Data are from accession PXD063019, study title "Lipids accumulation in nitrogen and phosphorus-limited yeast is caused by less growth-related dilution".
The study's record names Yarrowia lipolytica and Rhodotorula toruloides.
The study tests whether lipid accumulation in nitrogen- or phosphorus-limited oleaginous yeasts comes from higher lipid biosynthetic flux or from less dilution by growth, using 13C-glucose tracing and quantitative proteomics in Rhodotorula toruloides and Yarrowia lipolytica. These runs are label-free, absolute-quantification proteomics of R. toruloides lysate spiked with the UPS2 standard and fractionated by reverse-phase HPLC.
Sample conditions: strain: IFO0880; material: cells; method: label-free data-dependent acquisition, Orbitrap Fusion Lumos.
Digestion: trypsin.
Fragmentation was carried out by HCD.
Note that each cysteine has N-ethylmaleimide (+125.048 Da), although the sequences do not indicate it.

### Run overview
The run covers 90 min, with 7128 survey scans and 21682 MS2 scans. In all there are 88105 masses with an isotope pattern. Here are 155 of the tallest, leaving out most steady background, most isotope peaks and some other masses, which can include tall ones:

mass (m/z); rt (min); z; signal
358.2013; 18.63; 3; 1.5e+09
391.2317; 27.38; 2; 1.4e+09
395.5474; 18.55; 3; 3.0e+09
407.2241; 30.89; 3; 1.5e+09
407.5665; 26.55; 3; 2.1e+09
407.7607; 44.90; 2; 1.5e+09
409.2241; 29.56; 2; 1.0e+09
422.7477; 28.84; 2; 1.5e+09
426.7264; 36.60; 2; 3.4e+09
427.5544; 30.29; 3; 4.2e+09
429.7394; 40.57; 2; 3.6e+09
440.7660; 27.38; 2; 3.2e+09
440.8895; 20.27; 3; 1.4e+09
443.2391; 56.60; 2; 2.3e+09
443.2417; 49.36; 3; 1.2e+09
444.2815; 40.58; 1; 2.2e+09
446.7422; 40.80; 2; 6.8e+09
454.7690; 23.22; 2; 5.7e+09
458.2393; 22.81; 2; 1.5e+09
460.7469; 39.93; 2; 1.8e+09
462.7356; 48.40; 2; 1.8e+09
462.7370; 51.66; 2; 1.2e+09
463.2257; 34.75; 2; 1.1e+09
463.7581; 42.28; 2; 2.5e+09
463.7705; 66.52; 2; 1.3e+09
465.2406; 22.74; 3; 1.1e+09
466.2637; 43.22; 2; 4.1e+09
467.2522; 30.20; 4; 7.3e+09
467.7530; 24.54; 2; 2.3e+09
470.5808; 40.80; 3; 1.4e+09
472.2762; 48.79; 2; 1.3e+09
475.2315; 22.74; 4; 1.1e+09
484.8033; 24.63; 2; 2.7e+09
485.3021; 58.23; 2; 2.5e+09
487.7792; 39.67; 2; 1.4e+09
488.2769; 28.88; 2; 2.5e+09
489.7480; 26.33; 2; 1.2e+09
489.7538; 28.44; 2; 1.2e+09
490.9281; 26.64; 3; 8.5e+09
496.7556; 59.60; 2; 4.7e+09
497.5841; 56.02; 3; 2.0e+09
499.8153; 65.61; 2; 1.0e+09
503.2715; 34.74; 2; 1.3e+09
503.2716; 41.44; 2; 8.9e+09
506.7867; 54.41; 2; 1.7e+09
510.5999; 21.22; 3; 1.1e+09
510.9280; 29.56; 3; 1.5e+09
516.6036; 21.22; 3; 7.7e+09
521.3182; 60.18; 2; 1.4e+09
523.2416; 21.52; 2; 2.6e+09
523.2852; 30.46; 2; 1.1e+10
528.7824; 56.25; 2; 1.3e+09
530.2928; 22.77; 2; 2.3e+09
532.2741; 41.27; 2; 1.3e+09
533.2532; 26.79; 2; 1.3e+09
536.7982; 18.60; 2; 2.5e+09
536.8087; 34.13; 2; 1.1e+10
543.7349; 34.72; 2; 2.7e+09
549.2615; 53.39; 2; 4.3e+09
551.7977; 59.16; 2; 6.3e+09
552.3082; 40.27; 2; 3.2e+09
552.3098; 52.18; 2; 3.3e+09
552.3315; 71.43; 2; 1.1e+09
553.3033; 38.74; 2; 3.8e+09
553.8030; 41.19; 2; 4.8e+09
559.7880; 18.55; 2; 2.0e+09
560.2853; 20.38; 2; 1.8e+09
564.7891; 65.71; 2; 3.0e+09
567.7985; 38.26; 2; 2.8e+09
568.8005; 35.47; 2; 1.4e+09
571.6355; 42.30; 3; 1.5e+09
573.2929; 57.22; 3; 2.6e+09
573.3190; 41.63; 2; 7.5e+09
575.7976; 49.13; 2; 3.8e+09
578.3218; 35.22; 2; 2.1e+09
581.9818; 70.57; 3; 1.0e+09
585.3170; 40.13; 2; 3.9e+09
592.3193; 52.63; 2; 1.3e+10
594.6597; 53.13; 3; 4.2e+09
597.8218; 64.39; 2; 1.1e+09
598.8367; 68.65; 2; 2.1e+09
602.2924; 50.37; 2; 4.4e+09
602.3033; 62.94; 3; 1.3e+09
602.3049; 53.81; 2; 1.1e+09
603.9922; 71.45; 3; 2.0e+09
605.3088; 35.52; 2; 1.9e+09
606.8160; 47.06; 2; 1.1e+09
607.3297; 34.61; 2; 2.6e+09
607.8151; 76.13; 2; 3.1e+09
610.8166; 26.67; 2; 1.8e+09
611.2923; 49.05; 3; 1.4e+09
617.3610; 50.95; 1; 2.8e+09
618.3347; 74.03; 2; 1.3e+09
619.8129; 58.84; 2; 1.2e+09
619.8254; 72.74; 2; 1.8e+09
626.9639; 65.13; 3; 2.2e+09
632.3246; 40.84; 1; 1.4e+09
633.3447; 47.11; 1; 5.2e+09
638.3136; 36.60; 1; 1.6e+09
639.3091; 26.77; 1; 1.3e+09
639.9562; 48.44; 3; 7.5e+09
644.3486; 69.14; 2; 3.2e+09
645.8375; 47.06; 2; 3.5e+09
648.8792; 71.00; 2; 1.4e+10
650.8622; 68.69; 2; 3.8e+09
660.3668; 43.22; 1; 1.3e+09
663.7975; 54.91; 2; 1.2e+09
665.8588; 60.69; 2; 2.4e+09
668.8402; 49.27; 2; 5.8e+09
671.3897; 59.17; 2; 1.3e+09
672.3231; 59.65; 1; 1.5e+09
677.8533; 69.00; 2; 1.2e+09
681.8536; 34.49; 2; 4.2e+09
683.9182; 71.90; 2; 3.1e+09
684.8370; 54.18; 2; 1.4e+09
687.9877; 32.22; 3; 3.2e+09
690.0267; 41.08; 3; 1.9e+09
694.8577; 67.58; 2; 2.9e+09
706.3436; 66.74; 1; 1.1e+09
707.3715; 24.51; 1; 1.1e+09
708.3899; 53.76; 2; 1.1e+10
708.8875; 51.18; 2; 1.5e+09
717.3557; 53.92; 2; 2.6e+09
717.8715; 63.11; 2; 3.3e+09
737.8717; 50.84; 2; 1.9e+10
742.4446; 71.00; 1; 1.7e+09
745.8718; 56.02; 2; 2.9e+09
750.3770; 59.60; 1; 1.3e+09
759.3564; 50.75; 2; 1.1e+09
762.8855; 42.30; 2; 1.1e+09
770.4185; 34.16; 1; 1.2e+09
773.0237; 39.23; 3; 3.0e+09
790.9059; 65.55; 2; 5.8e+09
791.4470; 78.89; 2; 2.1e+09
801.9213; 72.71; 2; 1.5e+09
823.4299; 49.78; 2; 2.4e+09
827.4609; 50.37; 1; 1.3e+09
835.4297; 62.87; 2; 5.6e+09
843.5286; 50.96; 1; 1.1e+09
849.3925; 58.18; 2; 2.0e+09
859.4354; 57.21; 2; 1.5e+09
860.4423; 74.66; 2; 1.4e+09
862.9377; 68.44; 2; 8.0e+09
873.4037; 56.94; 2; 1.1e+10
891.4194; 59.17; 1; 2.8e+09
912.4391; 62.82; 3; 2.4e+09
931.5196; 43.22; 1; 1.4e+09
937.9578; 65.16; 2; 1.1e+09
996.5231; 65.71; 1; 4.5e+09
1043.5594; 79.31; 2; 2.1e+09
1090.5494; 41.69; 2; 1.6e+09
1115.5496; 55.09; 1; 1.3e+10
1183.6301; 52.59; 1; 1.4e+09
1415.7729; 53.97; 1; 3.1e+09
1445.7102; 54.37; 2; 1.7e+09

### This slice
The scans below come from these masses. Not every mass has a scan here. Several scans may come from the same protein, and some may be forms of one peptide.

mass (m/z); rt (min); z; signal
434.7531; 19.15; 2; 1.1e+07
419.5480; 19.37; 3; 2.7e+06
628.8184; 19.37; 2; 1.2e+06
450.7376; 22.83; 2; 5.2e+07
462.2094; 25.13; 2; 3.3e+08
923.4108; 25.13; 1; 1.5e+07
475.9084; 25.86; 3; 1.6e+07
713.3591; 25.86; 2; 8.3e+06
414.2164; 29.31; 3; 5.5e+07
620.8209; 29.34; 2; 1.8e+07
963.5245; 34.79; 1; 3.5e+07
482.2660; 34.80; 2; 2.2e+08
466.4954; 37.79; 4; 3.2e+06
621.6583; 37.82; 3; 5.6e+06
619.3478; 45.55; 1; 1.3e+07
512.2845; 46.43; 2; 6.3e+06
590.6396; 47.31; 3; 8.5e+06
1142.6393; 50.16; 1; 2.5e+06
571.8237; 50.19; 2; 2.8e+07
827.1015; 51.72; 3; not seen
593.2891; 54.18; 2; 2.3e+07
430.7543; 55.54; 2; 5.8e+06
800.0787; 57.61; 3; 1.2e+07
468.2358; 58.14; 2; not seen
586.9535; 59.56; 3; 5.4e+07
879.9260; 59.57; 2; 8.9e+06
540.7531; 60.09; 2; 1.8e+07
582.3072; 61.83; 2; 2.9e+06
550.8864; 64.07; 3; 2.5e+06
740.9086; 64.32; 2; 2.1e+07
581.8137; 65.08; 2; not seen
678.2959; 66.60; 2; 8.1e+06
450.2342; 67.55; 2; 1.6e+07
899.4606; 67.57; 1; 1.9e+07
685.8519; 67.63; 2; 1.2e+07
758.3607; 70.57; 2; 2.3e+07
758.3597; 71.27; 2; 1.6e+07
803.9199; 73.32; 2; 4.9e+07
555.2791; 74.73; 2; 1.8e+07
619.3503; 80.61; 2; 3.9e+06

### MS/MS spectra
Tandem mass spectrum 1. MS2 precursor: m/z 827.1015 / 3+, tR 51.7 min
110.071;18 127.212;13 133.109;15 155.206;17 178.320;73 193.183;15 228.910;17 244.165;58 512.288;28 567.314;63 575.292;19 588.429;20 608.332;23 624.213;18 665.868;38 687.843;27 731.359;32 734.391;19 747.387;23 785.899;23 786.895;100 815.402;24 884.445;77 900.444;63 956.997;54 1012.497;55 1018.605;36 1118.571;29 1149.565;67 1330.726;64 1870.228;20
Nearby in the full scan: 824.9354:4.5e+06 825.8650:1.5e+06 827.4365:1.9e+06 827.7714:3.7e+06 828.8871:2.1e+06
Possible identities:
#1 REQELIDQHPGASPAVALPPEPK	90%
Fragment assignments:
mz,ion
244.165,y2 +PK
567.314,y5 +PPE
1018.605,y10
1330.726,y14
665.868,y14++
734.391,y15++ +H
884.445,b7
1012.497,b8 +Q
1149.565,b9 +H
575.292,b9++
687.843,b12++ +PGA
731.359,b13++ +S
815.402,b15++ +PA
900.444,b17++ +VA
956.997,b18++ +L
1118.571,b21++ +PPE
608.332,y13-H2O++
110.071,immonium H

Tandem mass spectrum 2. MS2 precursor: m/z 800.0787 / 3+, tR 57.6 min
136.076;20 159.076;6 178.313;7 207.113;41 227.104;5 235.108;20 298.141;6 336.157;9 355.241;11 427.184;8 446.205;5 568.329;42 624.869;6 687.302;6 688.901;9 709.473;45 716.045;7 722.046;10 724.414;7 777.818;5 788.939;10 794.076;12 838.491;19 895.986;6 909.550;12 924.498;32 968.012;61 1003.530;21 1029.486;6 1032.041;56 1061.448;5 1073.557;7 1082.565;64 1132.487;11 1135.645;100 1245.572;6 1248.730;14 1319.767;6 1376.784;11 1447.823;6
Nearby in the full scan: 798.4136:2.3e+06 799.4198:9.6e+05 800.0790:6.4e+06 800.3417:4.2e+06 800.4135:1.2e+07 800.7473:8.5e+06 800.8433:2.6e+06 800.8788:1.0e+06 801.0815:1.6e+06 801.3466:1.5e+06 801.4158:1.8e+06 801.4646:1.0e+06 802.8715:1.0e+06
Possible identities:
#1 AYTGASGDVEAGALPEAEPPVLRK	99%
Fragment assignments:
mz,ion
709.473,y6
355.241,y6++
909.550,y8 +AE
1135.645,y10 +PE
568.329,y10++
1248.730,y11 +L
624.869,y11++
1319.767,y12 +A
1376.784,y13 +G
688.901,y13++
1447.823,y14 +A
724.414,y14++
788.939,y15++ +E
895.986,y17++ +DV
924.498,y18++ +G
968.012,y19++ +S
1003.530,y20++ +A
1032.041,y21++ +G
1082.565,y22++ +T
722.046,y22+++
235.108,b2 +AY
336.157,b3 +T
1073.557,y22-H2O++
446.205,b5-H2O
1061.448,b12-H2O
1132.487,b13-H2O
1245.572,b14-H2O
207.113,a2
794.076,parent-H2O+++
159.076,internal-TG
227.104,internal-PE
298.141,internal-PEA
427.184,internal-PEAE
136.076,immonium Y

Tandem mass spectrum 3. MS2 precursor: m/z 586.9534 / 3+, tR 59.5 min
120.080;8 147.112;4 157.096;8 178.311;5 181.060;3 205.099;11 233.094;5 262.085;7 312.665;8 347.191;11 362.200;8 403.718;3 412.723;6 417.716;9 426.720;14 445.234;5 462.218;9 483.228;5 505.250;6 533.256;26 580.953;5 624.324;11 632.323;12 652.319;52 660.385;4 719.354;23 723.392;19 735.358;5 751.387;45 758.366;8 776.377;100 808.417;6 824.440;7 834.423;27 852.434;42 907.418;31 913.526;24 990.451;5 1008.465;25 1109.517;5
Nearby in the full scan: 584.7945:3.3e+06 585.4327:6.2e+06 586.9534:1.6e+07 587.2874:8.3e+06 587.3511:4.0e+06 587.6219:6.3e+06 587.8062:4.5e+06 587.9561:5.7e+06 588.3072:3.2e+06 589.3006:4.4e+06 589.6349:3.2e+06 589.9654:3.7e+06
Possible identities:
#1 SRGFGFVTMGSVADAEK	99%
Fragment assignments:
mz,ion
147.112,y1 +K
347.191,y3 +AE
462.218,y4 +D
533.256,y5 +A
632.323,y6 +V
719.354,y7 +S
776.377,y8 +G
907.418,y9 +M
1008.465,y10 +T
758.366,y15++
505.250,b5
652.319,b6 +F
751.387,b7 +V
852.434,b8 +T
426.720,b8++
990.451,y10-H2O
834.423,b8-H2O
417.716,b8-H2O++
1109.517,b11-H2O
624.324,a6
723.392,a7
824.440,a8
580.953,parent-H2O+++
205.099,internal-TM-CO
233.094,internal-TM
120.080,immonium F

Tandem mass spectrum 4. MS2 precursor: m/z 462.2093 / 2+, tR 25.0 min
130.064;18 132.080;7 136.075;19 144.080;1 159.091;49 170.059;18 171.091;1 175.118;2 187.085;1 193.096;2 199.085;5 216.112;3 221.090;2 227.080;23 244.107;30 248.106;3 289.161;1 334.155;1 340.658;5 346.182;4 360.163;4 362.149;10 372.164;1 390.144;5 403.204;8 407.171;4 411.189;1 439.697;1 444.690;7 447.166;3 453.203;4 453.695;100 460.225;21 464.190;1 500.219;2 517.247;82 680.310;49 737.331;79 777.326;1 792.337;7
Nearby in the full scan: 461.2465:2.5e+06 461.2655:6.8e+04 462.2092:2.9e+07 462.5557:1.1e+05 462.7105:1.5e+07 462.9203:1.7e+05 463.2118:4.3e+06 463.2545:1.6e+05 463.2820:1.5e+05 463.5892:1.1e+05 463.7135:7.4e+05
Possible identities:
#1 WGYGGGGGGR	99%
Fragment assignments:
mz,ion
175.118,y1 +R
289.161,y3 +GG
346.182,y4 +G
403.204,y5 +G
460.225,y6 +G
517.247,y7 +G
680.310,y8 +Y
340.658,y8++
737.331,y9 +G
244.107,b2 +WG
407.171,b3 +Y
464.190,b4 +G
500.219,y7-NH3
216.112,a2
453.203,parent-H2O++
453.695,parent-NH3++
193.096,internal-GY-CO
221.090,internal-GY
136.075,immonium Y
159.091,immonium W

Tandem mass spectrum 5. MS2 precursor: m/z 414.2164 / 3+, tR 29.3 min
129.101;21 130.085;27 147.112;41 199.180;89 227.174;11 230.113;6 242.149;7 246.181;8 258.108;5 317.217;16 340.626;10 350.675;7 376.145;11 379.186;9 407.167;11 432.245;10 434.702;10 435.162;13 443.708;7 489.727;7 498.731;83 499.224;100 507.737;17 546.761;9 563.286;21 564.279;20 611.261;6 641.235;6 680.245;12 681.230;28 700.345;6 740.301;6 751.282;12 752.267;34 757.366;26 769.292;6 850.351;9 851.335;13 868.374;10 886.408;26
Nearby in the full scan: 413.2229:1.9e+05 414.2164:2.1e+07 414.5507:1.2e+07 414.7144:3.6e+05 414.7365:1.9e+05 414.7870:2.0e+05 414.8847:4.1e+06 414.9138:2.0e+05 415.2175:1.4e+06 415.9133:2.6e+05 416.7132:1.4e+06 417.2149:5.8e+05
Possible identities:
#1 LIQEGHMDAVK	99%
Fragment assignments:
mz,ion
147.112,y1 +K
246.181,y2 +V
317.217,y3 +A
432.245,y4 +D
563.286,y5 +M
700.345,y6 +H
350.675,y6++
757.366,y7 +G
379.186,y7++
886.408,y8 +E
443.708,y8++
507.737,y9++ +Q
564.279,y10++ +I
227.174,b2 +LI
129.101,y1-H2O
130.085,y1-NH3
434.702,y8-H2O++
498.731,y9-H2O++
499.224,y9-NH3++
199.180,a2
230.113,internal-QE-CO
242.149,internal-IQ
258.108,internal-QE

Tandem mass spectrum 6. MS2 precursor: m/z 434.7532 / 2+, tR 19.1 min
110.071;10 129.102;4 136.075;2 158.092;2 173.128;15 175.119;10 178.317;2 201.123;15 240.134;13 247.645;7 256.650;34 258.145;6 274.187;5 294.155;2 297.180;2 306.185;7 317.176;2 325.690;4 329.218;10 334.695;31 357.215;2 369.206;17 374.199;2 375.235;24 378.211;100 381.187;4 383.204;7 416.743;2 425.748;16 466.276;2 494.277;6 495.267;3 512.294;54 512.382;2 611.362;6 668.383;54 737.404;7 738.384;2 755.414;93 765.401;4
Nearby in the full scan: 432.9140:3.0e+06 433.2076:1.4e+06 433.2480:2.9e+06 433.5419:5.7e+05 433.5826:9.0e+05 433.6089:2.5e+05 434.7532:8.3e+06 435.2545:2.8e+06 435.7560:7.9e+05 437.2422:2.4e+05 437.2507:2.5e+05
Possible identities:
#1 LSGVHISR	70%
#2 SLGVHISR	5%
Fragment assignments, taking the likeliest candidate:
mz,ion
175.119,y1 +R
375.235,y3 +IS
512.294,y4 +H
256.650,y4++
611.362,y5 +V
306.185,y5++
668.383,y6 +G
334.695,y6++
755.414,y7 +S
378.211,y7++
201.123,b2 +LS
258.145,b3 +G
357.215,b4 +V
158.092,y1-NH3
495.267,y4-NH3
247.645,y4-H2O++
297.180,y5-H2O++
325.690,y6-H2O++
737.404,y7-H2O
738.384,y7-NH3
369.206,y7-H2O++
240.134,b3-H2O
173.128,a2
329.218,a4
425.748,parent-H2O++
294.155,internal-GVH
381.187,internal-SGVH
110.071,immonium H

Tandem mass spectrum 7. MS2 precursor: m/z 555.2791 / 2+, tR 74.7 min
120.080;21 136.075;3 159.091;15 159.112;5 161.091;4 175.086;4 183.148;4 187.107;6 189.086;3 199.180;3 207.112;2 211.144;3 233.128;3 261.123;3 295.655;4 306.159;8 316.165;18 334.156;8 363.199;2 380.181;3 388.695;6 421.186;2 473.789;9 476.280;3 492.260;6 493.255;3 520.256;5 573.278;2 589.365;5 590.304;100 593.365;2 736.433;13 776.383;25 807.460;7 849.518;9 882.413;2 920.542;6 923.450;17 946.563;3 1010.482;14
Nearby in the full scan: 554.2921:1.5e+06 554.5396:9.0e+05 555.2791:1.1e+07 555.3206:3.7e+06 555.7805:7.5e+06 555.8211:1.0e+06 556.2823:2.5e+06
Possible identities:
#1 VSFWPNFGR	99%
Fragment assignments:
mz,ion
493.255,y4
590.304,y5 +P
295.655,y5++
776.383,y6 +W
388.695,y6++
923.450,y7 +F
1010.482,y8 +S
187.107,b2 +VS
520.256,b4 +FW
573.278,y5-NH3
380.181,y6-NH3++
316.165,b3-H2O
159.112,a2
492.260,a4
306.159,internal-FW-CO
334.156,internal-FW
421.186,internal-SFW
120.080,immonium F
159.091,immonium W
Likely co-fragmented peptide: YPIFILSTR [z=2] - b2 261.123, y3 363.199, y4 476.280, y5 589.365, y6 736.433, y7 849.518

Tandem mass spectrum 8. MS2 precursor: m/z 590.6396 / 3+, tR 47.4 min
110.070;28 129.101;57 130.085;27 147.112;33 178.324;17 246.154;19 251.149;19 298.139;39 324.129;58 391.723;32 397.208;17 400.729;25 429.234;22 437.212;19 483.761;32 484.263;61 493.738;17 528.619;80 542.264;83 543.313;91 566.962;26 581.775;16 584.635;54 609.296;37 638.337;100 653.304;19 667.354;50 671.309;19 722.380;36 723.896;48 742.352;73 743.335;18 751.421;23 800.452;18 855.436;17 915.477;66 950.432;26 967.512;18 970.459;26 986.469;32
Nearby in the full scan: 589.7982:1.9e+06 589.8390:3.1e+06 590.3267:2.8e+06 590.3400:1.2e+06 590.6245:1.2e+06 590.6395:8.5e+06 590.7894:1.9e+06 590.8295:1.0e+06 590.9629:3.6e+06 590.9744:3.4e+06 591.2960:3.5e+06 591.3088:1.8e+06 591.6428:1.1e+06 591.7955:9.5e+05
Possible identities:
#1 ADHLSFAIDEKPEAVK	99%
Fragment assignments:
mz,ion
147.112,y1 +K
543.313,y5
800.452,y7 +EK
400.729,y7++
915.477,y8 +D
667.354,y12++
723.896,y13++ +L
528.619,y14+++ +H
566.962,y15+++ +D
324.129,b3 +ADH
437.212,b4 +L
671.309,b6 +SF
742.352,b7 +A
855.436,b8 +I
970.459,b9 +D
129.101,y1-H2O
130.085,y1-NH3
429.234,y4-NH3
391.723,y7-H2O++
653.304,b6-H2O
584.635,parent-H2O+++
251.149,internal-HL
298.139,internal-PEA
397.208,internal-PEAV
110.070,immonium H

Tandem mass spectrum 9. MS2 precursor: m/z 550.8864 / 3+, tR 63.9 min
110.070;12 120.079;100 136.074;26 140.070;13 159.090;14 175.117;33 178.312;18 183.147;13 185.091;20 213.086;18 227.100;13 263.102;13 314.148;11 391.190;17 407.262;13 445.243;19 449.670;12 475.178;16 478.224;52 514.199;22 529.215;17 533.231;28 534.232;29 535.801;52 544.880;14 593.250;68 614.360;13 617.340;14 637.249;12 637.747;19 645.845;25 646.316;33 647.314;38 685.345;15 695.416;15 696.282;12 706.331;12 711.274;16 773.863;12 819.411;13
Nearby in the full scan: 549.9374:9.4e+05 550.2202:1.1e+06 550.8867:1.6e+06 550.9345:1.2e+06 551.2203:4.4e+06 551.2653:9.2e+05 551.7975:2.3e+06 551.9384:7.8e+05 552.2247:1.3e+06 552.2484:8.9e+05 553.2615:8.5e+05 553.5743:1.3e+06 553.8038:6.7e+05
Possible identities: unassigned

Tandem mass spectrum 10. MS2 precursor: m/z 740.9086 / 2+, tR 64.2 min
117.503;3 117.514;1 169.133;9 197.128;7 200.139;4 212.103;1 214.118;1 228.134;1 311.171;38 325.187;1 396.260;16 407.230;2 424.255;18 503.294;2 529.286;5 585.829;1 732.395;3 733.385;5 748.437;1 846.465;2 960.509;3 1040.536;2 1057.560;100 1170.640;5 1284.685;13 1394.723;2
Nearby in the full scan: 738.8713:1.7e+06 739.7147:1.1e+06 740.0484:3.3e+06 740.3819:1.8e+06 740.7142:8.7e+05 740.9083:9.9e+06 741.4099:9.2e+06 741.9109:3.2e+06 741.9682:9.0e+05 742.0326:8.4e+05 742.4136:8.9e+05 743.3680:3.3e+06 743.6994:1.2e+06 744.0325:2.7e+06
Possible identities:
#1 PVNIPNITEIQSR	99%
Fragment assignments:
mz,ion
503.294,y4
733.385,y6 +TE
846.465,y7 +I
960.509,y8 +N
1057.560,y9 +P
529.286,y9++
1170.640,y10 +I
585.829,y10++
1284.685,y11 +N
197.128,b2 +PV
311.171,b3 +N
424.255,b4 +I
748.437,b7 +PNI
1040.536,y9-NH3
407.230,b4-NH3
169.133,a2
396.260,a4
732.395,parent-NH3++
200.139,internal-NI-CO
212.103,internal-PN
214.118,internal-VN
228.134,internal-NI
325.187,internal-NIP

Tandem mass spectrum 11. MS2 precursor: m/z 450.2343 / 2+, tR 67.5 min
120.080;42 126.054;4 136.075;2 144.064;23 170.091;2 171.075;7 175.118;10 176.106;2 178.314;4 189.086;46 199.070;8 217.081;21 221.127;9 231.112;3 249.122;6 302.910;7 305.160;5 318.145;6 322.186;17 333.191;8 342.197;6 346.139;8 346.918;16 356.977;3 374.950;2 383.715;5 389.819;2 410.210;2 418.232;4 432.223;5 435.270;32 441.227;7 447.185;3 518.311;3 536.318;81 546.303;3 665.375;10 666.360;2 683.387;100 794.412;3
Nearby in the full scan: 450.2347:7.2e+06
Possible identities:
#1 DTFTLFR	99%
Fragment assignments:
mz,ion
175.118,y1 +R
322.186,y2 +F
435.270,y3 +L
536.318,y4 +T
683.387,y5 +F
342.197,y5++
217.081,b2 +DT
305.160,y2-NH3
518.311,y4-H2O
665.375,y5-H2O
666.360,y5-NH3
333.191,y5-H2O++
383.715,y6-H2O++
199.070,b2-H2O
346.139,b3-H2O
447.185,b4-H2O
189.086,a2
441.227,parent-H2O++
221.127,internal-TF-CO
231.112,internal-TF-H2O
249.122,internal-TF
120.080,immonium F

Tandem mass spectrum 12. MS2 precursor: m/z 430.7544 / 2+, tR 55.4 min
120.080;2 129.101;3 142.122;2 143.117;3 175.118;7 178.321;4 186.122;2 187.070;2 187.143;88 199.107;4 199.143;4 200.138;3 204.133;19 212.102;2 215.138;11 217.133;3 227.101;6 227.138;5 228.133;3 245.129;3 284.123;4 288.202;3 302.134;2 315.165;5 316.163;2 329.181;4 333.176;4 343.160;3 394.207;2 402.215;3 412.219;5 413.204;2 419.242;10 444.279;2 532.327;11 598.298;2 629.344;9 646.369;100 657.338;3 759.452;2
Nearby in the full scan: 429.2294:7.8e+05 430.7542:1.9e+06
Possible identities:
#1 TINLMIR	99%
Fragment assignments:
mz,ion
175.118,y1 +R
288.202,y2 +I
419.242,y3 +M
532.327,y4 +L
646.369,y5 +N
759.452,y6 +I
215.138,b2 +TI
329.181,b3 +N
402.215,y3-NH3
629.344,y5-NH3
187.143,a2
200.138,internal-IN-CO
228.133,internal-IN
245.129,internal-LM

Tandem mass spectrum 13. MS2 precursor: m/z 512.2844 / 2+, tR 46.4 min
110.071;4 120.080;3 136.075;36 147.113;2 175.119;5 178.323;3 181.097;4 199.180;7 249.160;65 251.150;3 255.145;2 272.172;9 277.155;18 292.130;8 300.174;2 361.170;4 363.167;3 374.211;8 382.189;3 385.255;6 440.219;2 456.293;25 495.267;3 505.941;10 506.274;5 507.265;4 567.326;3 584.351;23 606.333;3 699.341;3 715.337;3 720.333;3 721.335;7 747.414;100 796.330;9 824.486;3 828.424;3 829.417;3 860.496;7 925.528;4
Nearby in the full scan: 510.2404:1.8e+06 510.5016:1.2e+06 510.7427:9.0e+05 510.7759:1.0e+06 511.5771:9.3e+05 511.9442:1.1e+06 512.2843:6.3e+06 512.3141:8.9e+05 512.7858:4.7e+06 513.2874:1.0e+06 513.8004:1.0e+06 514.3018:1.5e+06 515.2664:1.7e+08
Possible identities:
#1 YIYQALPR	99%
Fragment assignments:
mz,ion
175.119,y1 +R
272.172,y2 +P
385.255,y3 +L
456.293,y4 +A
584.351,y5 +Q
747.414,y6 +Y
374.211,y6++
860.496,y7 +I
277.155,b2 +YI
440.219,b3 +Y
255.145,y2-NH3
567.326,y5-NH3
249.160,a2
292.130,internal-YQ
363.167,internal-YQA
136.075,immonium Y

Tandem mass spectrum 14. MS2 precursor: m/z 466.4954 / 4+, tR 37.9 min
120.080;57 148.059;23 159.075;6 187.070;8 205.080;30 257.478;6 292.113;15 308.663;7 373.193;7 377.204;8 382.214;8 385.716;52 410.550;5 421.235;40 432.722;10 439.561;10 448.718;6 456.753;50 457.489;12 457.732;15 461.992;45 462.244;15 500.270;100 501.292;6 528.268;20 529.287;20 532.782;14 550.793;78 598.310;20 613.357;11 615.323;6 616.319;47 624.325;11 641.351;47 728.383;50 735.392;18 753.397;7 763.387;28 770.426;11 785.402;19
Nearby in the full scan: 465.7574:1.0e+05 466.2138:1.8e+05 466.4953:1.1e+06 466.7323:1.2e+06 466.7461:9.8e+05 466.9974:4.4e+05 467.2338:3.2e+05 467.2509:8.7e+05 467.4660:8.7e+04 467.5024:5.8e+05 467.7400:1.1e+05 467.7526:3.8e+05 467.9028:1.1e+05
Possible identities:
#1 RPAGFSFTSAAPASSRPR	90%
Fragment assignments:
mz,ion
770.426,y7
385.716,y7++
257.478,y7+++
421.235,y8++ +A
456.753,y9++ +A
500.270,y10++ +S
550.793,y11++ +T
624.325,y12++ +F
529.287,b5
616.319,b6 +S
308.663,b6++
763.387,b7 +F
432.722,b8++ +T
753.397,y7-NH3
377.204,y7-NH3++
615.323,y12-H2O++
598.310,b6-H2O
373.193,b7-H2O++
501.292,a5
735.392,a7
461.992,parent-H2O++++
159.075,internal-SA
120.080,immonium F
462.244,parent-H2O++++ iso1

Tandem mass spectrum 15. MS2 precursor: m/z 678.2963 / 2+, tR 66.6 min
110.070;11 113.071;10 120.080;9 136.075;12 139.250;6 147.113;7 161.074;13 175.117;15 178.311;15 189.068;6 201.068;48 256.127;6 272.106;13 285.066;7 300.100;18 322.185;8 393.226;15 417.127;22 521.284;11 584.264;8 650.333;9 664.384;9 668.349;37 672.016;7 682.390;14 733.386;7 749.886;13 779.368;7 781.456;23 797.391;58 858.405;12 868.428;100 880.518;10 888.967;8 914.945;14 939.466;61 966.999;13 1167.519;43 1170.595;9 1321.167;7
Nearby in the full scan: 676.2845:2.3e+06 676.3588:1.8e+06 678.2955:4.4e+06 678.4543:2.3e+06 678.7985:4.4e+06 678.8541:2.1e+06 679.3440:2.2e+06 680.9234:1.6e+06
Possible identities:
#1 GMCAAEFQAFR	99%
Fragment assignments:
mz,ion
175.117,y1 +R
322.185,y2 +F
393.226,y3 +A
521.284,y4 +Q
668.349,y5 +F
797.391,y6 +E
868.428,y7 +A
939.466,y8 +A
1167.519,y9 +C
584.264,y9++
189.068,b2 +GM
417.127,b3 +C
779.368,y6-H2O
161.074,a2
272.106,internal-CA-CO
300.100,internal-CA
120.080,immonium F

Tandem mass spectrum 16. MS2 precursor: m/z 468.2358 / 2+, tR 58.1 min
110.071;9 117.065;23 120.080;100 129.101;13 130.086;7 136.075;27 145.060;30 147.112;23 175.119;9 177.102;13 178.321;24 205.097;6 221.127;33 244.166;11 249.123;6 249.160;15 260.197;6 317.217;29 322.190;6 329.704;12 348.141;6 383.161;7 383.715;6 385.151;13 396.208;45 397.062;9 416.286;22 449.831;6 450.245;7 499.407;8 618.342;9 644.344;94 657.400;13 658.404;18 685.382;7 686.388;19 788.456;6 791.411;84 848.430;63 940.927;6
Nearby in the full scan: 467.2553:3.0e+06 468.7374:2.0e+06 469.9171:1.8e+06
Possible identities:
#1 SGFCVGIK	99%
Fragment assignments:
mz,ion
147.112,y1 +K
260.197,y2 +I
317.217,y3 +G
416.286,y4 +V
644.344,y5 +C
791.411,y6 +F
396.208,y6++
848.430,y7 +G
145.060,b2 +SG
129.101,y1-H2O
130.086,y1-NH3
117.065,a2
177.102,internal-GF-CO
205.097,internal-GF
385.151,internal-CVG
120.080,immonium F

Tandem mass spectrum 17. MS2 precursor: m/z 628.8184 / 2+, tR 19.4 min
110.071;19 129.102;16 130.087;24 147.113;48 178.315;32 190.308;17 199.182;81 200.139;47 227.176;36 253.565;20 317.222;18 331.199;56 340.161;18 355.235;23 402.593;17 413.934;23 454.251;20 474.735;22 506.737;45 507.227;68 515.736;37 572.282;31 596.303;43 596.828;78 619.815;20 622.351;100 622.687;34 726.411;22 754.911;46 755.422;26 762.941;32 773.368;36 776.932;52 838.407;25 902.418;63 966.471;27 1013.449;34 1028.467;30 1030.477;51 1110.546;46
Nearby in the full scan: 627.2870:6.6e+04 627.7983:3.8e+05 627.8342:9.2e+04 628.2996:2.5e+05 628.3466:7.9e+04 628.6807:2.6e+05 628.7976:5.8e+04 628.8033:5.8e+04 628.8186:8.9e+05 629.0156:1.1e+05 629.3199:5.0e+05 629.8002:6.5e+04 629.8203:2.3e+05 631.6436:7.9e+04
Compared with scan 5, this peptide measures about 15.99 Da heavier. Shared peaks include that scan's b2, y1 and y3. Shifted by that mass, divided by the ion's charge: scan 5's y7 to 773.368, y8 to 902.418, y9++ to 515.736, y10++ to 572.282.
Possible identities:
#1 LIQEGHM(ox)DAVK	99%
Fragment assignments:
mz,ion
147.113,y1 +K
317.222,y3 +AV
773.368,y7
902.418,y8 +E
1030.477,y9 +Q
515.736,y9++
572.282,y10++ +I
227.176,b2 +LI
355.235,b3 +Q
1110.546,b10
129.102,y1-H2O
130.087,y1-NH3
838.407,y8-CH4SO
966.471,y9-CH4SO
1013.449,y9-NH3
506.737,y9-H2O++
507.227,y9-NH3++
199.182,a2
596.828,parent-CH4SO++
619.815,parent-H2O++
110.071,immonium H

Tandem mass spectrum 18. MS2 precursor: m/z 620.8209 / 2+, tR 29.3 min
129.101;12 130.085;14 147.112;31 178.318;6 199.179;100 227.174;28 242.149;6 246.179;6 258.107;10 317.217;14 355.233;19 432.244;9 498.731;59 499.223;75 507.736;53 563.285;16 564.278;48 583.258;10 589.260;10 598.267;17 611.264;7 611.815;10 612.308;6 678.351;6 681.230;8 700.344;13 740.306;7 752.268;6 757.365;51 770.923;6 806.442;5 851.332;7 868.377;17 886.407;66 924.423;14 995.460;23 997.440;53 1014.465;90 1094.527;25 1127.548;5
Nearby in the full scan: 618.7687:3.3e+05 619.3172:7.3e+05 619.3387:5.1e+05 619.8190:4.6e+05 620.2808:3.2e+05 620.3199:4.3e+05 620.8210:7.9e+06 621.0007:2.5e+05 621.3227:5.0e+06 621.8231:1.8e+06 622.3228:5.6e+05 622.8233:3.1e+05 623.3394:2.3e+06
Same neutral mass as scan 5, at another charge and at about the same time. The peaks in common include scan 5's y3, y4, y5, y6, y7, y8, y9++ and y10++.
Possible identities:
#1 LIQEGHMDAVK	99%
Fragment assignments:
mz,ion
147.112,y1 +K
246.179,y2 +V
317.217,y3 +A
432.244,y4 +D
563.285,y5 +M
700.344,y6 +H
757.365,y7 +G
886.407,y8 +E
1014.465,y9 +Q
507.736,y9++
1127.548,y10 +I
564.278,y10++
227.174,b2 +LI
355.233,b3 +Q
678.351,b6 +EGH
924.423,b8 +MD
995.460,b9 +A
1094.527,b10 +V
129.101,y1-H2O
130.085,y1-NH3
997.440,y9-NH3
498.731,y9-H2O++
499.223,y9-NH3++
199.179,a2
611.815,parent-H2O++
612.308,parent-NH3++
242.149,internal-IQ
258.107,internal-QE

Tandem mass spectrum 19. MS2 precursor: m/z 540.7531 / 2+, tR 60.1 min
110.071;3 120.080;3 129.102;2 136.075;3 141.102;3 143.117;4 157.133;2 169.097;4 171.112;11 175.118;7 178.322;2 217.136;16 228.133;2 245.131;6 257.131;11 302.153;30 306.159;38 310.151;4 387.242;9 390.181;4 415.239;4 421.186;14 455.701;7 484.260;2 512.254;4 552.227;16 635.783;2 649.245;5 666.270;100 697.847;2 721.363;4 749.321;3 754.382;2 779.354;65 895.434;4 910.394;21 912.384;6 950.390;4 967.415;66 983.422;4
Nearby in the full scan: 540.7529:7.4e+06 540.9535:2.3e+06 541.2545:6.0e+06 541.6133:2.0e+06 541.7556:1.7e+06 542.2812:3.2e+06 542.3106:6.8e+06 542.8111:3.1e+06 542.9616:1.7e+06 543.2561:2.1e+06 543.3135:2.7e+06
Possible identities:
#1 LGMINMDMR	99%
Fragment assignments:
mz,ion
175.118,y1 +R
306.159,y2 +M
421.186,y3 +D
552.227,y4 +M
666.270,y5 +N
779.354,y6 +I
390.181,y6++
910.394,y7 +M
455.701,y7++
967.415,y8 +G
171.112,b2 +LG
302.153,b3 +M
415.239,b4 +I
649.245,y5-NH3
950.390,y8-NH3
512.254,b5-NH3
143.117,a2
387.242,a4
217.136,internal-MI-CO
228.133,internal-IN
245.131,internal-MI

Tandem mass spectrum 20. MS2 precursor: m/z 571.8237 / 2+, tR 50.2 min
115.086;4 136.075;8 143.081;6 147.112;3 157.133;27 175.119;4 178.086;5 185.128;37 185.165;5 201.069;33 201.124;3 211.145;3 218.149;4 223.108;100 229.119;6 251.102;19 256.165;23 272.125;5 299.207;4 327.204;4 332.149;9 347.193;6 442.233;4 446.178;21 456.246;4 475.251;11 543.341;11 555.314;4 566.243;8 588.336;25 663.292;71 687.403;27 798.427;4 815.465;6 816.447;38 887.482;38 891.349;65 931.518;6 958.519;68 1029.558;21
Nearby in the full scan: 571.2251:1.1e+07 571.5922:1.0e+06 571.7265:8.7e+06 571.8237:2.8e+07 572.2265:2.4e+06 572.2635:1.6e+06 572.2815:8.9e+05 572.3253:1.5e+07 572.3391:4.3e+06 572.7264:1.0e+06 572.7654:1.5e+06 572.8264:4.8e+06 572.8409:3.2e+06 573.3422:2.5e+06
Possible identities:
#1 LAAAEVLQEAK	99%
Fragment assignments:
mz,ion
147.112,y1 +K
218.149,y2 +A
347.193,y3 +E
475.251,y4 +Q
588.336,y5 +L
687.403,y6 +V
816.447,y7 +E
887.482,y8 +A
958.519,y9 +A
1029.558,y10 +A
185.128,b2 +LA
256.165,b3 +A
327.204,b4 +A
456.246,b5 +E
555.314,b6 +V
201.124,y2-NH3
157.133,a2
299.207,a4
115.086,internal-AA-CO
143.081,internal-AA
229.119,internal-EV
272.125,internal-AAE
442.233,internal-LQEA

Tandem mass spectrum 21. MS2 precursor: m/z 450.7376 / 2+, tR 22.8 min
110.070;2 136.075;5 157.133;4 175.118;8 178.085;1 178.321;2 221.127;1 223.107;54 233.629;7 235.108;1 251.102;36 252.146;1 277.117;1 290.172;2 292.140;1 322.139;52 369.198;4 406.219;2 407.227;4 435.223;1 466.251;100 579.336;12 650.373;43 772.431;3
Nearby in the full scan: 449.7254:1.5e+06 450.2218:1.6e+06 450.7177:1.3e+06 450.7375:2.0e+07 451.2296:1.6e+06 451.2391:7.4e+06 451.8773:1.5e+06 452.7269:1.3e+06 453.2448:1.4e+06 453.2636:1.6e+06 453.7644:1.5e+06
Possible identities:
#1 SYAIPGHR	99%
Fragment assignments:
mz,ion
175.118,y1 +R
369.198,y3 +GH
466.251,y4 +P
233.629,y4++
579.336,y5 +I
290.172,y5++
650.373,y6 +A
251.102,b2 +SY
322.139,b3 +A
435.223,b4 +I
223.107,a2
407.227,a4
235.108,internal-YA
292.140,internal-PGH
110.070,immonium H
136.075,immonium Y

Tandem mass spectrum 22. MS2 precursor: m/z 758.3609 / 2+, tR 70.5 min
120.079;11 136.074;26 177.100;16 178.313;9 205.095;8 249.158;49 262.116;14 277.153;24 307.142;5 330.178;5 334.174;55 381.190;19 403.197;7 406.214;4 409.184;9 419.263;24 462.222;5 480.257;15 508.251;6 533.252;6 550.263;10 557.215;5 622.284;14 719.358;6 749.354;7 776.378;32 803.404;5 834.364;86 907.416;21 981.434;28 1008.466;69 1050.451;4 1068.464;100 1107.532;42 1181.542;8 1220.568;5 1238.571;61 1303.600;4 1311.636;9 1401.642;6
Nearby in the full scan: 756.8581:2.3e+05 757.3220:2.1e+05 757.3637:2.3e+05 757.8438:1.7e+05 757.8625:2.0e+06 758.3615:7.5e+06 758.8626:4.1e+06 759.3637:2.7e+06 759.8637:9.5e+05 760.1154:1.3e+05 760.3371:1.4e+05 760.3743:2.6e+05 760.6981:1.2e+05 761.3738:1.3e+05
Compared with scan 3, this peptide measures about 243.13 Da lighter. The peaks in common include scan 3's y4, y5, y7, y8, y9 and y10. Moved by the same mass: that scan's b5 to 262.116 (b3 here), b6 to 409.184 (b4 here), b7 to 508.251 (b5 here).
Possible identities:
#1 GFGFVTMGSVADAEK	99%
Fragment assignments:
mz,ion
462.222,y4
533.252,y5 +A
719.358,y7 +SV
776.378,y8 +G
907.416,y9 +M
1008.466,y10 +T
1107.532,y11 +V
1311.636,y13 +GF
205.095,b2 +GF
262.116,b3 +G
409.184,b4 +F
508.251,b5 +V
177.100,a2
381.190,a4
480.257,a5
749.354,parent-H2O++
120.079,immonium F

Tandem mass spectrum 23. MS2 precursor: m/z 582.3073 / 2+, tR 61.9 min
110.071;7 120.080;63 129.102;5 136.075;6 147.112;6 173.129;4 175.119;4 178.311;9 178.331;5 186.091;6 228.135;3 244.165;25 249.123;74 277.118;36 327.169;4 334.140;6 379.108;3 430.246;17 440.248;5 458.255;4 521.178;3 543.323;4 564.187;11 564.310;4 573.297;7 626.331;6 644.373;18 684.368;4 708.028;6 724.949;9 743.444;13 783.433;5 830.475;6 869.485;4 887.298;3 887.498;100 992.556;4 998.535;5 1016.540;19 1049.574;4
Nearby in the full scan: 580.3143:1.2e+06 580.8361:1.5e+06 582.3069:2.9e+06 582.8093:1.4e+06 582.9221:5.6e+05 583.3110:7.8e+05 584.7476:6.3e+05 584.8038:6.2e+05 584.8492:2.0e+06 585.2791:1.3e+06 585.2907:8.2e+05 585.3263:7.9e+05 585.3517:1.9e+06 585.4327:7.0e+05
Possible identities:
#1 FEGSVTIWPK	99%
Fragment assignments:
mz,ion
147.112,y1 +K
244.165,y2 +P
430.246,y3 +W
543.323,y4 +I
644.373,y5 +T
743.444,y6 +V
830.475,y7 +S
887.498,y8 +G
1016.540,y9 +E
277.118,b2 +FE
334.140,b3 +G
129.102,y1-H2O
869.485,y8-H2O
998.535,y9-H2O
249.123,a2
573.297,parent-H2O++
120.080,immonium F

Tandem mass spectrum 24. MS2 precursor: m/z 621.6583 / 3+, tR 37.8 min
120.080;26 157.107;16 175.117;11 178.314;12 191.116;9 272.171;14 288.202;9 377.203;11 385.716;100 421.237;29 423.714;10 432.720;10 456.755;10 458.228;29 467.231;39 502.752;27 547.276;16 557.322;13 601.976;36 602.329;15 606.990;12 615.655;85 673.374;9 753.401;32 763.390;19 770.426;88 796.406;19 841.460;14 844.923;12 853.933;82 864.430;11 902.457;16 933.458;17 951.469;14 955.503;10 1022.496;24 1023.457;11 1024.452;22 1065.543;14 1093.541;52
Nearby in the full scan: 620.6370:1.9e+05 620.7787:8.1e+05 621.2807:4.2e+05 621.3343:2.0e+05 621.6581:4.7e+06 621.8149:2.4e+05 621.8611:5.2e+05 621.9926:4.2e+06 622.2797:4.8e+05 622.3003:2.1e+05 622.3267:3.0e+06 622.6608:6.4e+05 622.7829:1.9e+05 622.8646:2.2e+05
Same neutral mass as scan 14, in a different charge state and at about the same time. Shared peaks include that scan's b7, b8++, y7, y7++, y8++ and y9++.
Possible identities:
#1 RPAGFSFTSAAPASSRPR	99%
Fragment assignments:
mz,ion
175.117,y1 +R
272.171,y2 +P
602.329,y5 +SSR
673.374,y6 +A
770.426,y7 +P
385.716,y7++
841.460,y8 +A
421.237,y8++
456.755,y9++ +A
853.933,y17++
763.390,b7
864.430,b8 +T
432.720,b8++
951.469,b9 +S
1022.496,b10 +A
1093.541,b11 +A
547.276,b11++
796.406,b16++
844.923,b17++ +P
157.107,y1-H2O
753.401,y7-NH3
377.203,y7-NH3++
423.714,b8-H2O++
933.458,b9-H2O
467.231,b9-H2O++
502.752,b10-H2O++
1065.543,a11
615.655,parent-H2O+++
120.080,immonium F

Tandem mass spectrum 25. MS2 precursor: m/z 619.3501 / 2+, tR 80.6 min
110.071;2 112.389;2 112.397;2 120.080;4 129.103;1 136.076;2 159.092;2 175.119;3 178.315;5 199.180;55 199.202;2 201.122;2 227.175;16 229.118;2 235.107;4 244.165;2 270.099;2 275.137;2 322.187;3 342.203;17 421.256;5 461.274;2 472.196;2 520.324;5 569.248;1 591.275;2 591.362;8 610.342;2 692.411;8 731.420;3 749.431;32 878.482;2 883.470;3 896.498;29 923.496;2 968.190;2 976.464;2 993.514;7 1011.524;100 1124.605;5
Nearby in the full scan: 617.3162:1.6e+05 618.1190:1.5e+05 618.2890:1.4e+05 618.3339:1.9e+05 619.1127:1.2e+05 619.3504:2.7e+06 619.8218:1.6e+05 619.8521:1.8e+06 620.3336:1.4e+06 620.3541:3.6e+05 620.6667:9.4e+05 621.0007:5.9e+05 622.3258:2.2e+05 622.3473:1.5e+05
Possible identities:
#1 LIDFGTAVVFR	99%
Fragment assignments:
mz,ion
175.119,y1 +R
322.187,y2 +F
421.256,y3 +V
520.324,y4 +V
591.362,y5 +A
692.411,y6 +T
749.431,y7 +G
896.498,y8 +F
1011.524,y9 +D
1124.605,y10 +I
227.175,b2 +LI
342.203,b3 +D
731.420,y7-H2O
878.482,y8-H2O
993.514,y9-H2O
199.180,a2
610.342,parent-H2O++
201.122,internal-ID-CO
229.118,internal-ID
120.080,immonium F

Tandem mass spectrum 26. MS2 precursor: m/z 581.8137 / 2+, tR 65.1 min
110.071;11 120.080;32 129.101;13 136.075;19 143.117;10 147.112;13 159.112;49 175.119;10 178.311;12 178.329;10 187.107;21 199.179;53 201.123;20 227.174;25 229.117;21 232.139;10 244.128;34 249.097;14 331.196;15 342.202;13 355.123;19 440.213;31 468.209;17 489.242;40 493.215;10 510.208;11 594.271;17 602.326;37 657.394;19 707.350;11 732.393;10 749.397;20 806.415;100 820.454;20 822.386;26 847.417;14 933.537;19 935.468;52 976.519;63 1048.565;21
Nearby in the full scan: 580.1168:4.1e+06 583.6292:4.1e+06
Possible identities:
#1 SVGLGFLGAEGR	99%
Fragment assignments:
mz,ion
175.119,y1 +R
232.139,y2 +G
489.242,y5 +GAE
602.326,y6 +L
749.397,y7 +F
806.415,y8 +G
976.519,y10 +GL
187.107,b2 +SV
244.128,b3 +G
159.112,a2
120.080,immonium F

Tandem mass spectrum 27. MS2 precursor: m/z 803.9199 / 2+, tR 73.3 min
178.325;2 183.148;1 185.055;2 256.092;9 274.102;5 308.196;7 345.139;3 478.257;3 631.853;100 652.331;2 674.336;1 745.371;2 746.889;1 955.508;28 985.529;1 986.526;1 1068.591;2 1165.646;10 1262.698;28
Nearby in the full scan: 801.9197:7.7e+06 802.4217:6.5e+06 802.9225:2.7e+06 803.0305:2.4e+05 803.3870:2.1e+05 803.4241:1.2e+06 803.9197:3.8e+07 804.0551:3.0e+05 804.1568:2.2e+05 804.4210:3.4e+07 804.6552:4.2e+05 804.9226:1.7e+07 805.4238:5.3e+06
Possible identities:
#1 DSAAPPIPLAGQWGAR	90%
Fragment assignments:
mz,ion
674.336,y6
745.371,y7 +A
955.508,y9 +PL
478.257,y9++
1068.591,y10 +I
1165.646,y11 +P
1262.698,y12 +P
631.853,y12++
274.102,b3 +DSA
345.139,b4 +A
652.331,b7 +PPI
185.055,b2-H2O
256.092,b3-H2O
308.196,internal-PPI

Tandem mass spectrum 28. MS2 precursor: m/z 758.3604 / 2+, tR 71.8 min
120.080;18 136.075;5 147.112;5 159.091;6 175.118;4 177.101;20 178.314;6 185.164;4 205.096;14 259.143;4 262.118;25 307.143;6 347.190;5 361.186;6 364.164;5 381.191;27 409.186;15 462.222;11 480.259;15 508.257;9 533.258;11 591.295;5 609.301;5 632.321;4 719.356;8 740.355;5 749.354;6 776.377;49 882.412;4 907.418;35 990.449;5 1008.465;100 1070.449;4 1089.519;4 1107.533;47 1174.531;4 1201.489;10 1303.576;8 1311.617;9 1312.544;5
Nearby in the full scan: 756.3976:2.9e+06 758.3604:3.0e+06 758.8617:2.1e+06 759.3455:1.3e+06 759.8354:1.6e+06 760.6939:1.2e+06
The same precursor as scan 22. Shared peaks include scan 22's y4, y5, y7, y8, y9, y10, y11 and y13.
Possible identities:
#1 GFGFVTMGSVADAEK	99%
Fragment assignments:
mz,ion
147.112,y1 +K
347.190,y3 +AE
462.222,y4 +D
533.258,y5 +A
632.321,y6 +V
719.356,y7 +S
776.377,y8 +G
907.418,y9 +M
1008.465,y10 +T
1107.533,y11 +V
1311.617,y13 +GF
205.096,b2 +GF
262.118,b3 +G
409.186,b4 +F
508.257,b5 +V
609.301,b6 +T
740.355,b7 +M
990.449,y10-H2O
1089.519,y11-H2O
591.295,b6-H2O
177.101,a2
381.191,a4
480.259,a5
749.354,parent-H2O++
120.080,immonium F

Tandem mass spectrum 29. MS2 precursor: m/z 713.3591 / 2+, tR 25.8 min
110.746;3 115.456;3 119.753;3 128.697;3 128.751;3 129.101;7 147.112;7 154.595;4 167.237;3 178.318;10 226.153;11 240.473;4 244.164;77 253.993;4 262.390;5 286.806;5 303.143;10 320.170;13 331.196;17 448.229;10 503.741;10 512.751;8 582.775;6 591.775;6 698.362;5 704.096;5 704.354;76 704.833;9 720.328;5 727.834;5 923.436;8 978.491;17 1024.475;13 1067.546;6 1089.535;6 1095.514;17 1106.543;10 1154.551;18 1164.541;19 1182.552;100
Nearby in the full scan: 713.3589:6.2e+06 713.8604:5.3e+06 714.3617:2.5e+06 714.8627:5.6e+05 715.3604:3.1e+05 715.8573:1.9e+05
Possible identities:
#1 YRQPGSSFTASPK	99%
Fragment assignments:
mz,ion
147.112,y1 +K
244.164,y2 +P
331.196,y3 +S
978.491,y10
1106.543,y11 +Q
320.170,b2 +YR
448.229,b3 +Q
923.436,b8
1024.475,b9 +T
512.751,b9++
1095.514,b10 +A
1182.552,b11 +S
591.775,b11++
129.101,y1-H2O
226.153,y2-H2O
303.143,b2-NH3
503.741,b9-H2O++
1164.541,b11-H2O
582.775,b11-H2O++
1154.551,a11
704.354,parent-H2O++
704.833,parent-NH3++

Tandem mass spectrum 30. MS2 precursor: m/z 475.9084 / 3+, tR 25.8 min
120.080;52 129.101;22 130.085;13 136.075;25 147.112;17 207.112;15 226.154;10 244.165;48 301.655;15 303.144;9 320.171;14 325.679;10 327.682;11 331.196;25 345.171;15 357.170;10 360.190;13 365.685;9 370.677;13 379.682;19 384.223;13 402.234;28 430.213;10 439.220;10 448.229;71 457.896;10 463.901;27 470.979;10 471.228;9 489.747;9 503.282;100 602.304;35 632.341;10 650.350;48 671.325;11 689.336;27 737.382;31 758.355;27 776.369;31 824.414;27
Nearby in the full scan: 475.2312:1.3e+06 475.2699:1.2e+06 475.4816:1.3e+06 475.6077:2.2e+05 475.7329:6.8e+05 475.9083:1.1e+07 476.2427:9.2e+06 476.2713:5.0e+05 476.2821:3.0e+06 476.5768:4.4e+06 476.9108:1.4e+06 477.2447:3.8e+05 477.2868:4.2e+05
The same neutral mass as scan 29, at another charge and at about the same time. Recurring here: that scan's b2, b3, y1, y2 and y3.
Possible identities:
#1 YRQPGSSFTASPK	99%
Fragment assignments:
mz,ion
147.112,y1 +K
244.165,y2 +P
331.196,y3 +S
402.234,y4 +A
503.282,y5 +T
650.350,y6 +F
325.679,y6++
737.382,y7 +S
824.414,y8 +S
489.747,y10++ +PG
320.171,b2 +YR
448.229,b3 +Q
602.304,b5 +PG
301.655,b5++
689.336,b6 +S
345.171,b6++
776.369,b7 +S
129.101,y1-H2O
130.085,y1-NH3
226.154,y2-H2O
384.223,y4-H2O
632.341,y6-H2O
360.190,y7-H2O++
303.144,b2-NH3
671.325,b6-H2O
758.355,b7-H2O
379.682,b7-H2O++
120.080,immonium F
136.075,immonium Y

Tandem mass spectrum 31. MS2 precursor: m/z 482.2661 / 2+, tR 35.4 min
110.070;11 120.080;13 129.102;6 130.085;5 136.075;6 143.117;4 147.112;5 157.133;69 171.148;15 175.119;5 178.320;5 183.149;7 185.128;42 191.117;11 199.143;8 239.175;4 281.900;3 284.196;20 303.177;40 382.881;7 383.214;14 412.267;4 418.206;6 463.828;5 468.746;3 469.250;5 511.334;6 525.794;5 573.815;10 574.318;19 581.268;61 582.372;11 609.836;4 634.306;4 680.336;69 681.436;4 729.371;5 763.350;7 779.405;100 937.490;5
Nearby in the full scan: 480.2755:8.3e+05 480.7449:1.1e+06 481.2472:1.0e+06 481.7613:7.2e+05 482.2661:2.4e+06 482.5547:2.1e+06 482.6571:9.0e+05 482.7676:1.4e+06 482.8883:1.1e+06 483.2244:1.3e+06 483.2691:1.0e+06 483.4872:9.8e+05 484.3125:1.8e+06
Possible identities:
#1 AIVVYDQR	98%
Fragment assignments:
mz,ion
175.119,y1 +R
303.177,y2 +Q
418.206,y3 +D
581.268,y4 +Y
680.336,y5 +V
779.405,y6 +V
185.128,b2 +AI
284.196,b3 +V
157.133,a2
171.148,internal-VV-CO
199.143,internal-VV
136.075,immonium Y

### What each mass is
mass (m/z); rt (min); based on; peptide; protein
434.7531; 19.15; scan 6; LSGVHISR (uncertain); -
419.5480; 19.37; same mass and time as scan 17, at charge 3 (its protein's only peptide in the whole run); LIQEGHM(ox)DAVK; 3-methyl-2-oxobutanoate hydroxymethyltransferase (A0A0K3C5U5) (rests on one peptide)
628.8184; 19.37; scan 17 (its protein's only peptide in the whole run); LIQEGHM(ox)DAVK; 3-methyl-2-oxobutanoate hydroxymethyltransferase (A0A0K3C5U5) (rests on one peptide)
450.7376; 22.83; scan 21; SYAIPGHR; Pyridoxal phosphate-dependent transferase (A0A0K3CCW2)
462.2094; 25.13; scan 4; WGYGGGGGGR; RRM domain-containing protein (A0A2T0A2U8)
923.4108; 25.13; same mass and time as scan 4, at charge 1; WGYGGGGGGR; RRM domain-containing protein (A0A2T0A2U8)
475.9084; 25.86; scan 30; YRQPGSSFTASPK; Lysophospholipase NTE1 (A0A0K3CEY8)
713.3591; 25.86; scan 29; YRQPGSSFTASPK; Lysophospholipase NTE1 (A0A0K3CEY8)
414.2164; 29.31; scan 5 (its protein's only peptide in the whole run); LIQEGHMDAVK; 3-methyl-2-oxobutanoate hydroxymethyltransferase (A0A0K3C5U5) (rests on one peptide)
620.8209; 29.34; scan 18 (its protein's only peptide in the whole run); LIQEGHMDAVK; 3-methyl-2-oxobutanoate hydroxymethyltransferase (A0A0K3C5U5) (rests on one peptide)
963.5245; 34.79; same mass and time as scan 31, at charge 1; AIVVYDQR; RRM domain-containing protein (A0A2T0A2U8)
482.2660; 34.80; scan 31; AIVVYDQR; RRM domain-containing protein (A0A2T0A2U8)
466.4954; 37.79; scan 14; RPAGFSFTSAAPASSRPR; Lysophospholipase NTE1 (A0A0K3CEY8)
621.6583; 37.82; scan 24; RPAGFSFTSAAPASSRPR; Lysophospholipase NTE1 (A0A0K3CEY8)
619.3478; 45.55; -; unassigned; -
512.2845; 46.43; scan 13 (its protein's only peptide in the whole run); YIYQALPR; non-specific serine/threonine protein kinase (A0A0K3CJT9) (rests on one peptide)
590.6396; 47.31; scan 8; ADHLSFAIDEKPEAVK; FGENESH: predicted gene_1.700 protein (A0A0K3C5A8)
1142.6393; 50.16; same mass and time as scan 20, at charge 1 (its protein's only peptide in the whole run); LAAAEVLQEAK; BY PROTMAP: gi|472582832|gb|EMS20503.1| MADS-box transcription factor [Rhodosporidium toruloides NP11] gi|647402089|emb|CDR48397.1| RHTO0S17e02762g1_1 [Rhodosporidium toruloides] (A0A0K3CNT5) (rests on one peptide)
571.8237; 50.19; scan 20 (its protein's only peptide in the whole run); LAAAEVLQEAK; BY PROTMAP: gi|472582832|gb|EMS20503.1| MADS-box transcription factor [Rhodosporidium toruloides NP11] gi|647402089|emb|CDR48397.1| RHTO0S17e02762g1_1 [Rhodosporidium toruloides] (A0A0K3CNT5) (rests on one peptide)
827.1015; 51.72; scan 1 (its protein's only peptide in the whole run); REQELIDQHPGASPAVALPPEPK; a variant or close relative of Adenylosuccinate lyase (A0A511K8K4) (rests on one peptide)
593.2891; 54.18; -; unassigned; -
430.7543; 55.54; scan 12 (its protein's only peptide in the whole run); TINLMIR; Actin cross-linking (A0A0K3CM22) (rests on one peptide)
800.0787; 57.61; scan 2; AYTGASGDVEAGALPEAEPPVLRK; FGENESH: predicted gene_1.700 protein (A0A0K3C5A8)
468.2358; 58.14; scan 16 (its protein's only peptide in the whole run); SGFCVGIK; BY PROTMAP: gi|472580778|gb|EMS18551.1| FMN binding oxidoreductase [Rhodosporidium toruloides NP11] gi|647399814|emb|CDR44782.1| RHTO0S10e00386g1_1 [Rhodosporidium toruloides] (A0A0K3C9C6) (rests on one peptide)
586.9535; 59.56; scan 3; SRGFGFVTMGSVADAEK; RRM domain-containing protein (A0A2T0A2U8)
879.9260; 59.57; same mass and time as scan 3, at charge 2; SRGFGFVTMGSVADAEK; RRM domain-containing protein (A0A2T0A2U8)
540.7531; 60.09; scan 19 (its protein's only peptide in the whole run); LGMINMDMR; RHTO0S28e00738g1_1 (A0A061BJI6) (rests on one peptide)
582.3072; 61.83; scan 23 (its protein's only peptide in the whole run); FEGSVTIWPK; FGENESH: predicted gene_11.49 protein (A0A0K3CLW1) (rests on one peptide)
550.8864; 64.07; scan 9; unassigned; -
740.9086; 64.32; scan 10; PVNIPNITEIQSR; Lysophospholipase NTE1 (A0A0K3CEY8)
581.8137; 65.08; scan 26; SVGLGFLGAEGR; non-specific serine/threonine protein kinase (A0A0K3CGR2)
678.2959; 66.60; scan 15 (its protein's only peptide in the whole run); GMCAAEFQAFR; Uncharacterized protein (A0A2T0AI86) (rests on one peptide)
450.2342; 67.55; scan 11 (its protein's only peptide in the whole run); DTFTLFR; Uncharacterized protein (A0A0K3CE81) (rests on one peptide)
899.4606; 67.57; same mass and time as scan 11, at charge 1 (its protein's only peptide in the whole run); DTFTLFR; Uncharacterized protein (A0A0K3CE81) (rests on one peptide)
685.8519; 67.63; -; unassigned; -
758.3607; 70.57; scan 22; GFGFVTMGSVADAEK; RRM domain-containing protein (A0A2T0A2U8)
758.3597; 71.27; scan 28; GFGFVTMGSVADAEK; RRM domain-containing protein (A0A2T0A2U8)
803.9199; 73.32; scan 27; DSAAPPIPLAGQWGAR; Pyridoxal phosphate-dependent transferase (A0A0K3CCW2)
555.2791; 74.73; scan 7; VSFWPNFGR; FGENESH: predicted gene_1.700 protein (A0A0K3C5A8)
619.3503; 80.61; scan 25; LIDFGTAVVFR; non-specific serine/threonine protein kinase (A0A0K3CGR2)

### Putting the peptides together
- Scans 2, 7 and 8: 3 peptides of FGENESH: predicted gene_1.700 protein (FGENESH: predicted gene_1.700, A0A0K3C5A8). These scans cover residues 443-466, 1021-1036 and 1084-1092 of its 1148 residues.
- Scans 3, 4, 22, 28 and 31: 4 peptides of RRM domain-containing protein (AAT19DRAFT_9652, A0A2T0A2U8). These scans cover residues 32-39, 43-59 and 150-159 of its 260 residues.
- Scans 10, 14, 24, 29 and 30: 3 peptides of Lysophospholipase NTE1 (FGENESH: predicted gene_5.496, A0A0K3CEY8). These scans cover residues 401-418, 652-664 and 1595-1607 of its 1677 residues.
- Scans 21 and 27: 2 peptides of Pyridoxal phosphate-dependent transferase (FGENESH: predicted gene_5.154, A0A0K3CCW2). These scans cover residues 13-28 and 247-254 of its 408 residues.
- Scans 25 and 26: 2 peptides of non-specific serine/threonine protein kinase (FGENESH: predicted gene_9.86, A0A0K3CGR2). These scans cover residues 109-120 and 522-532 of its 893 residues.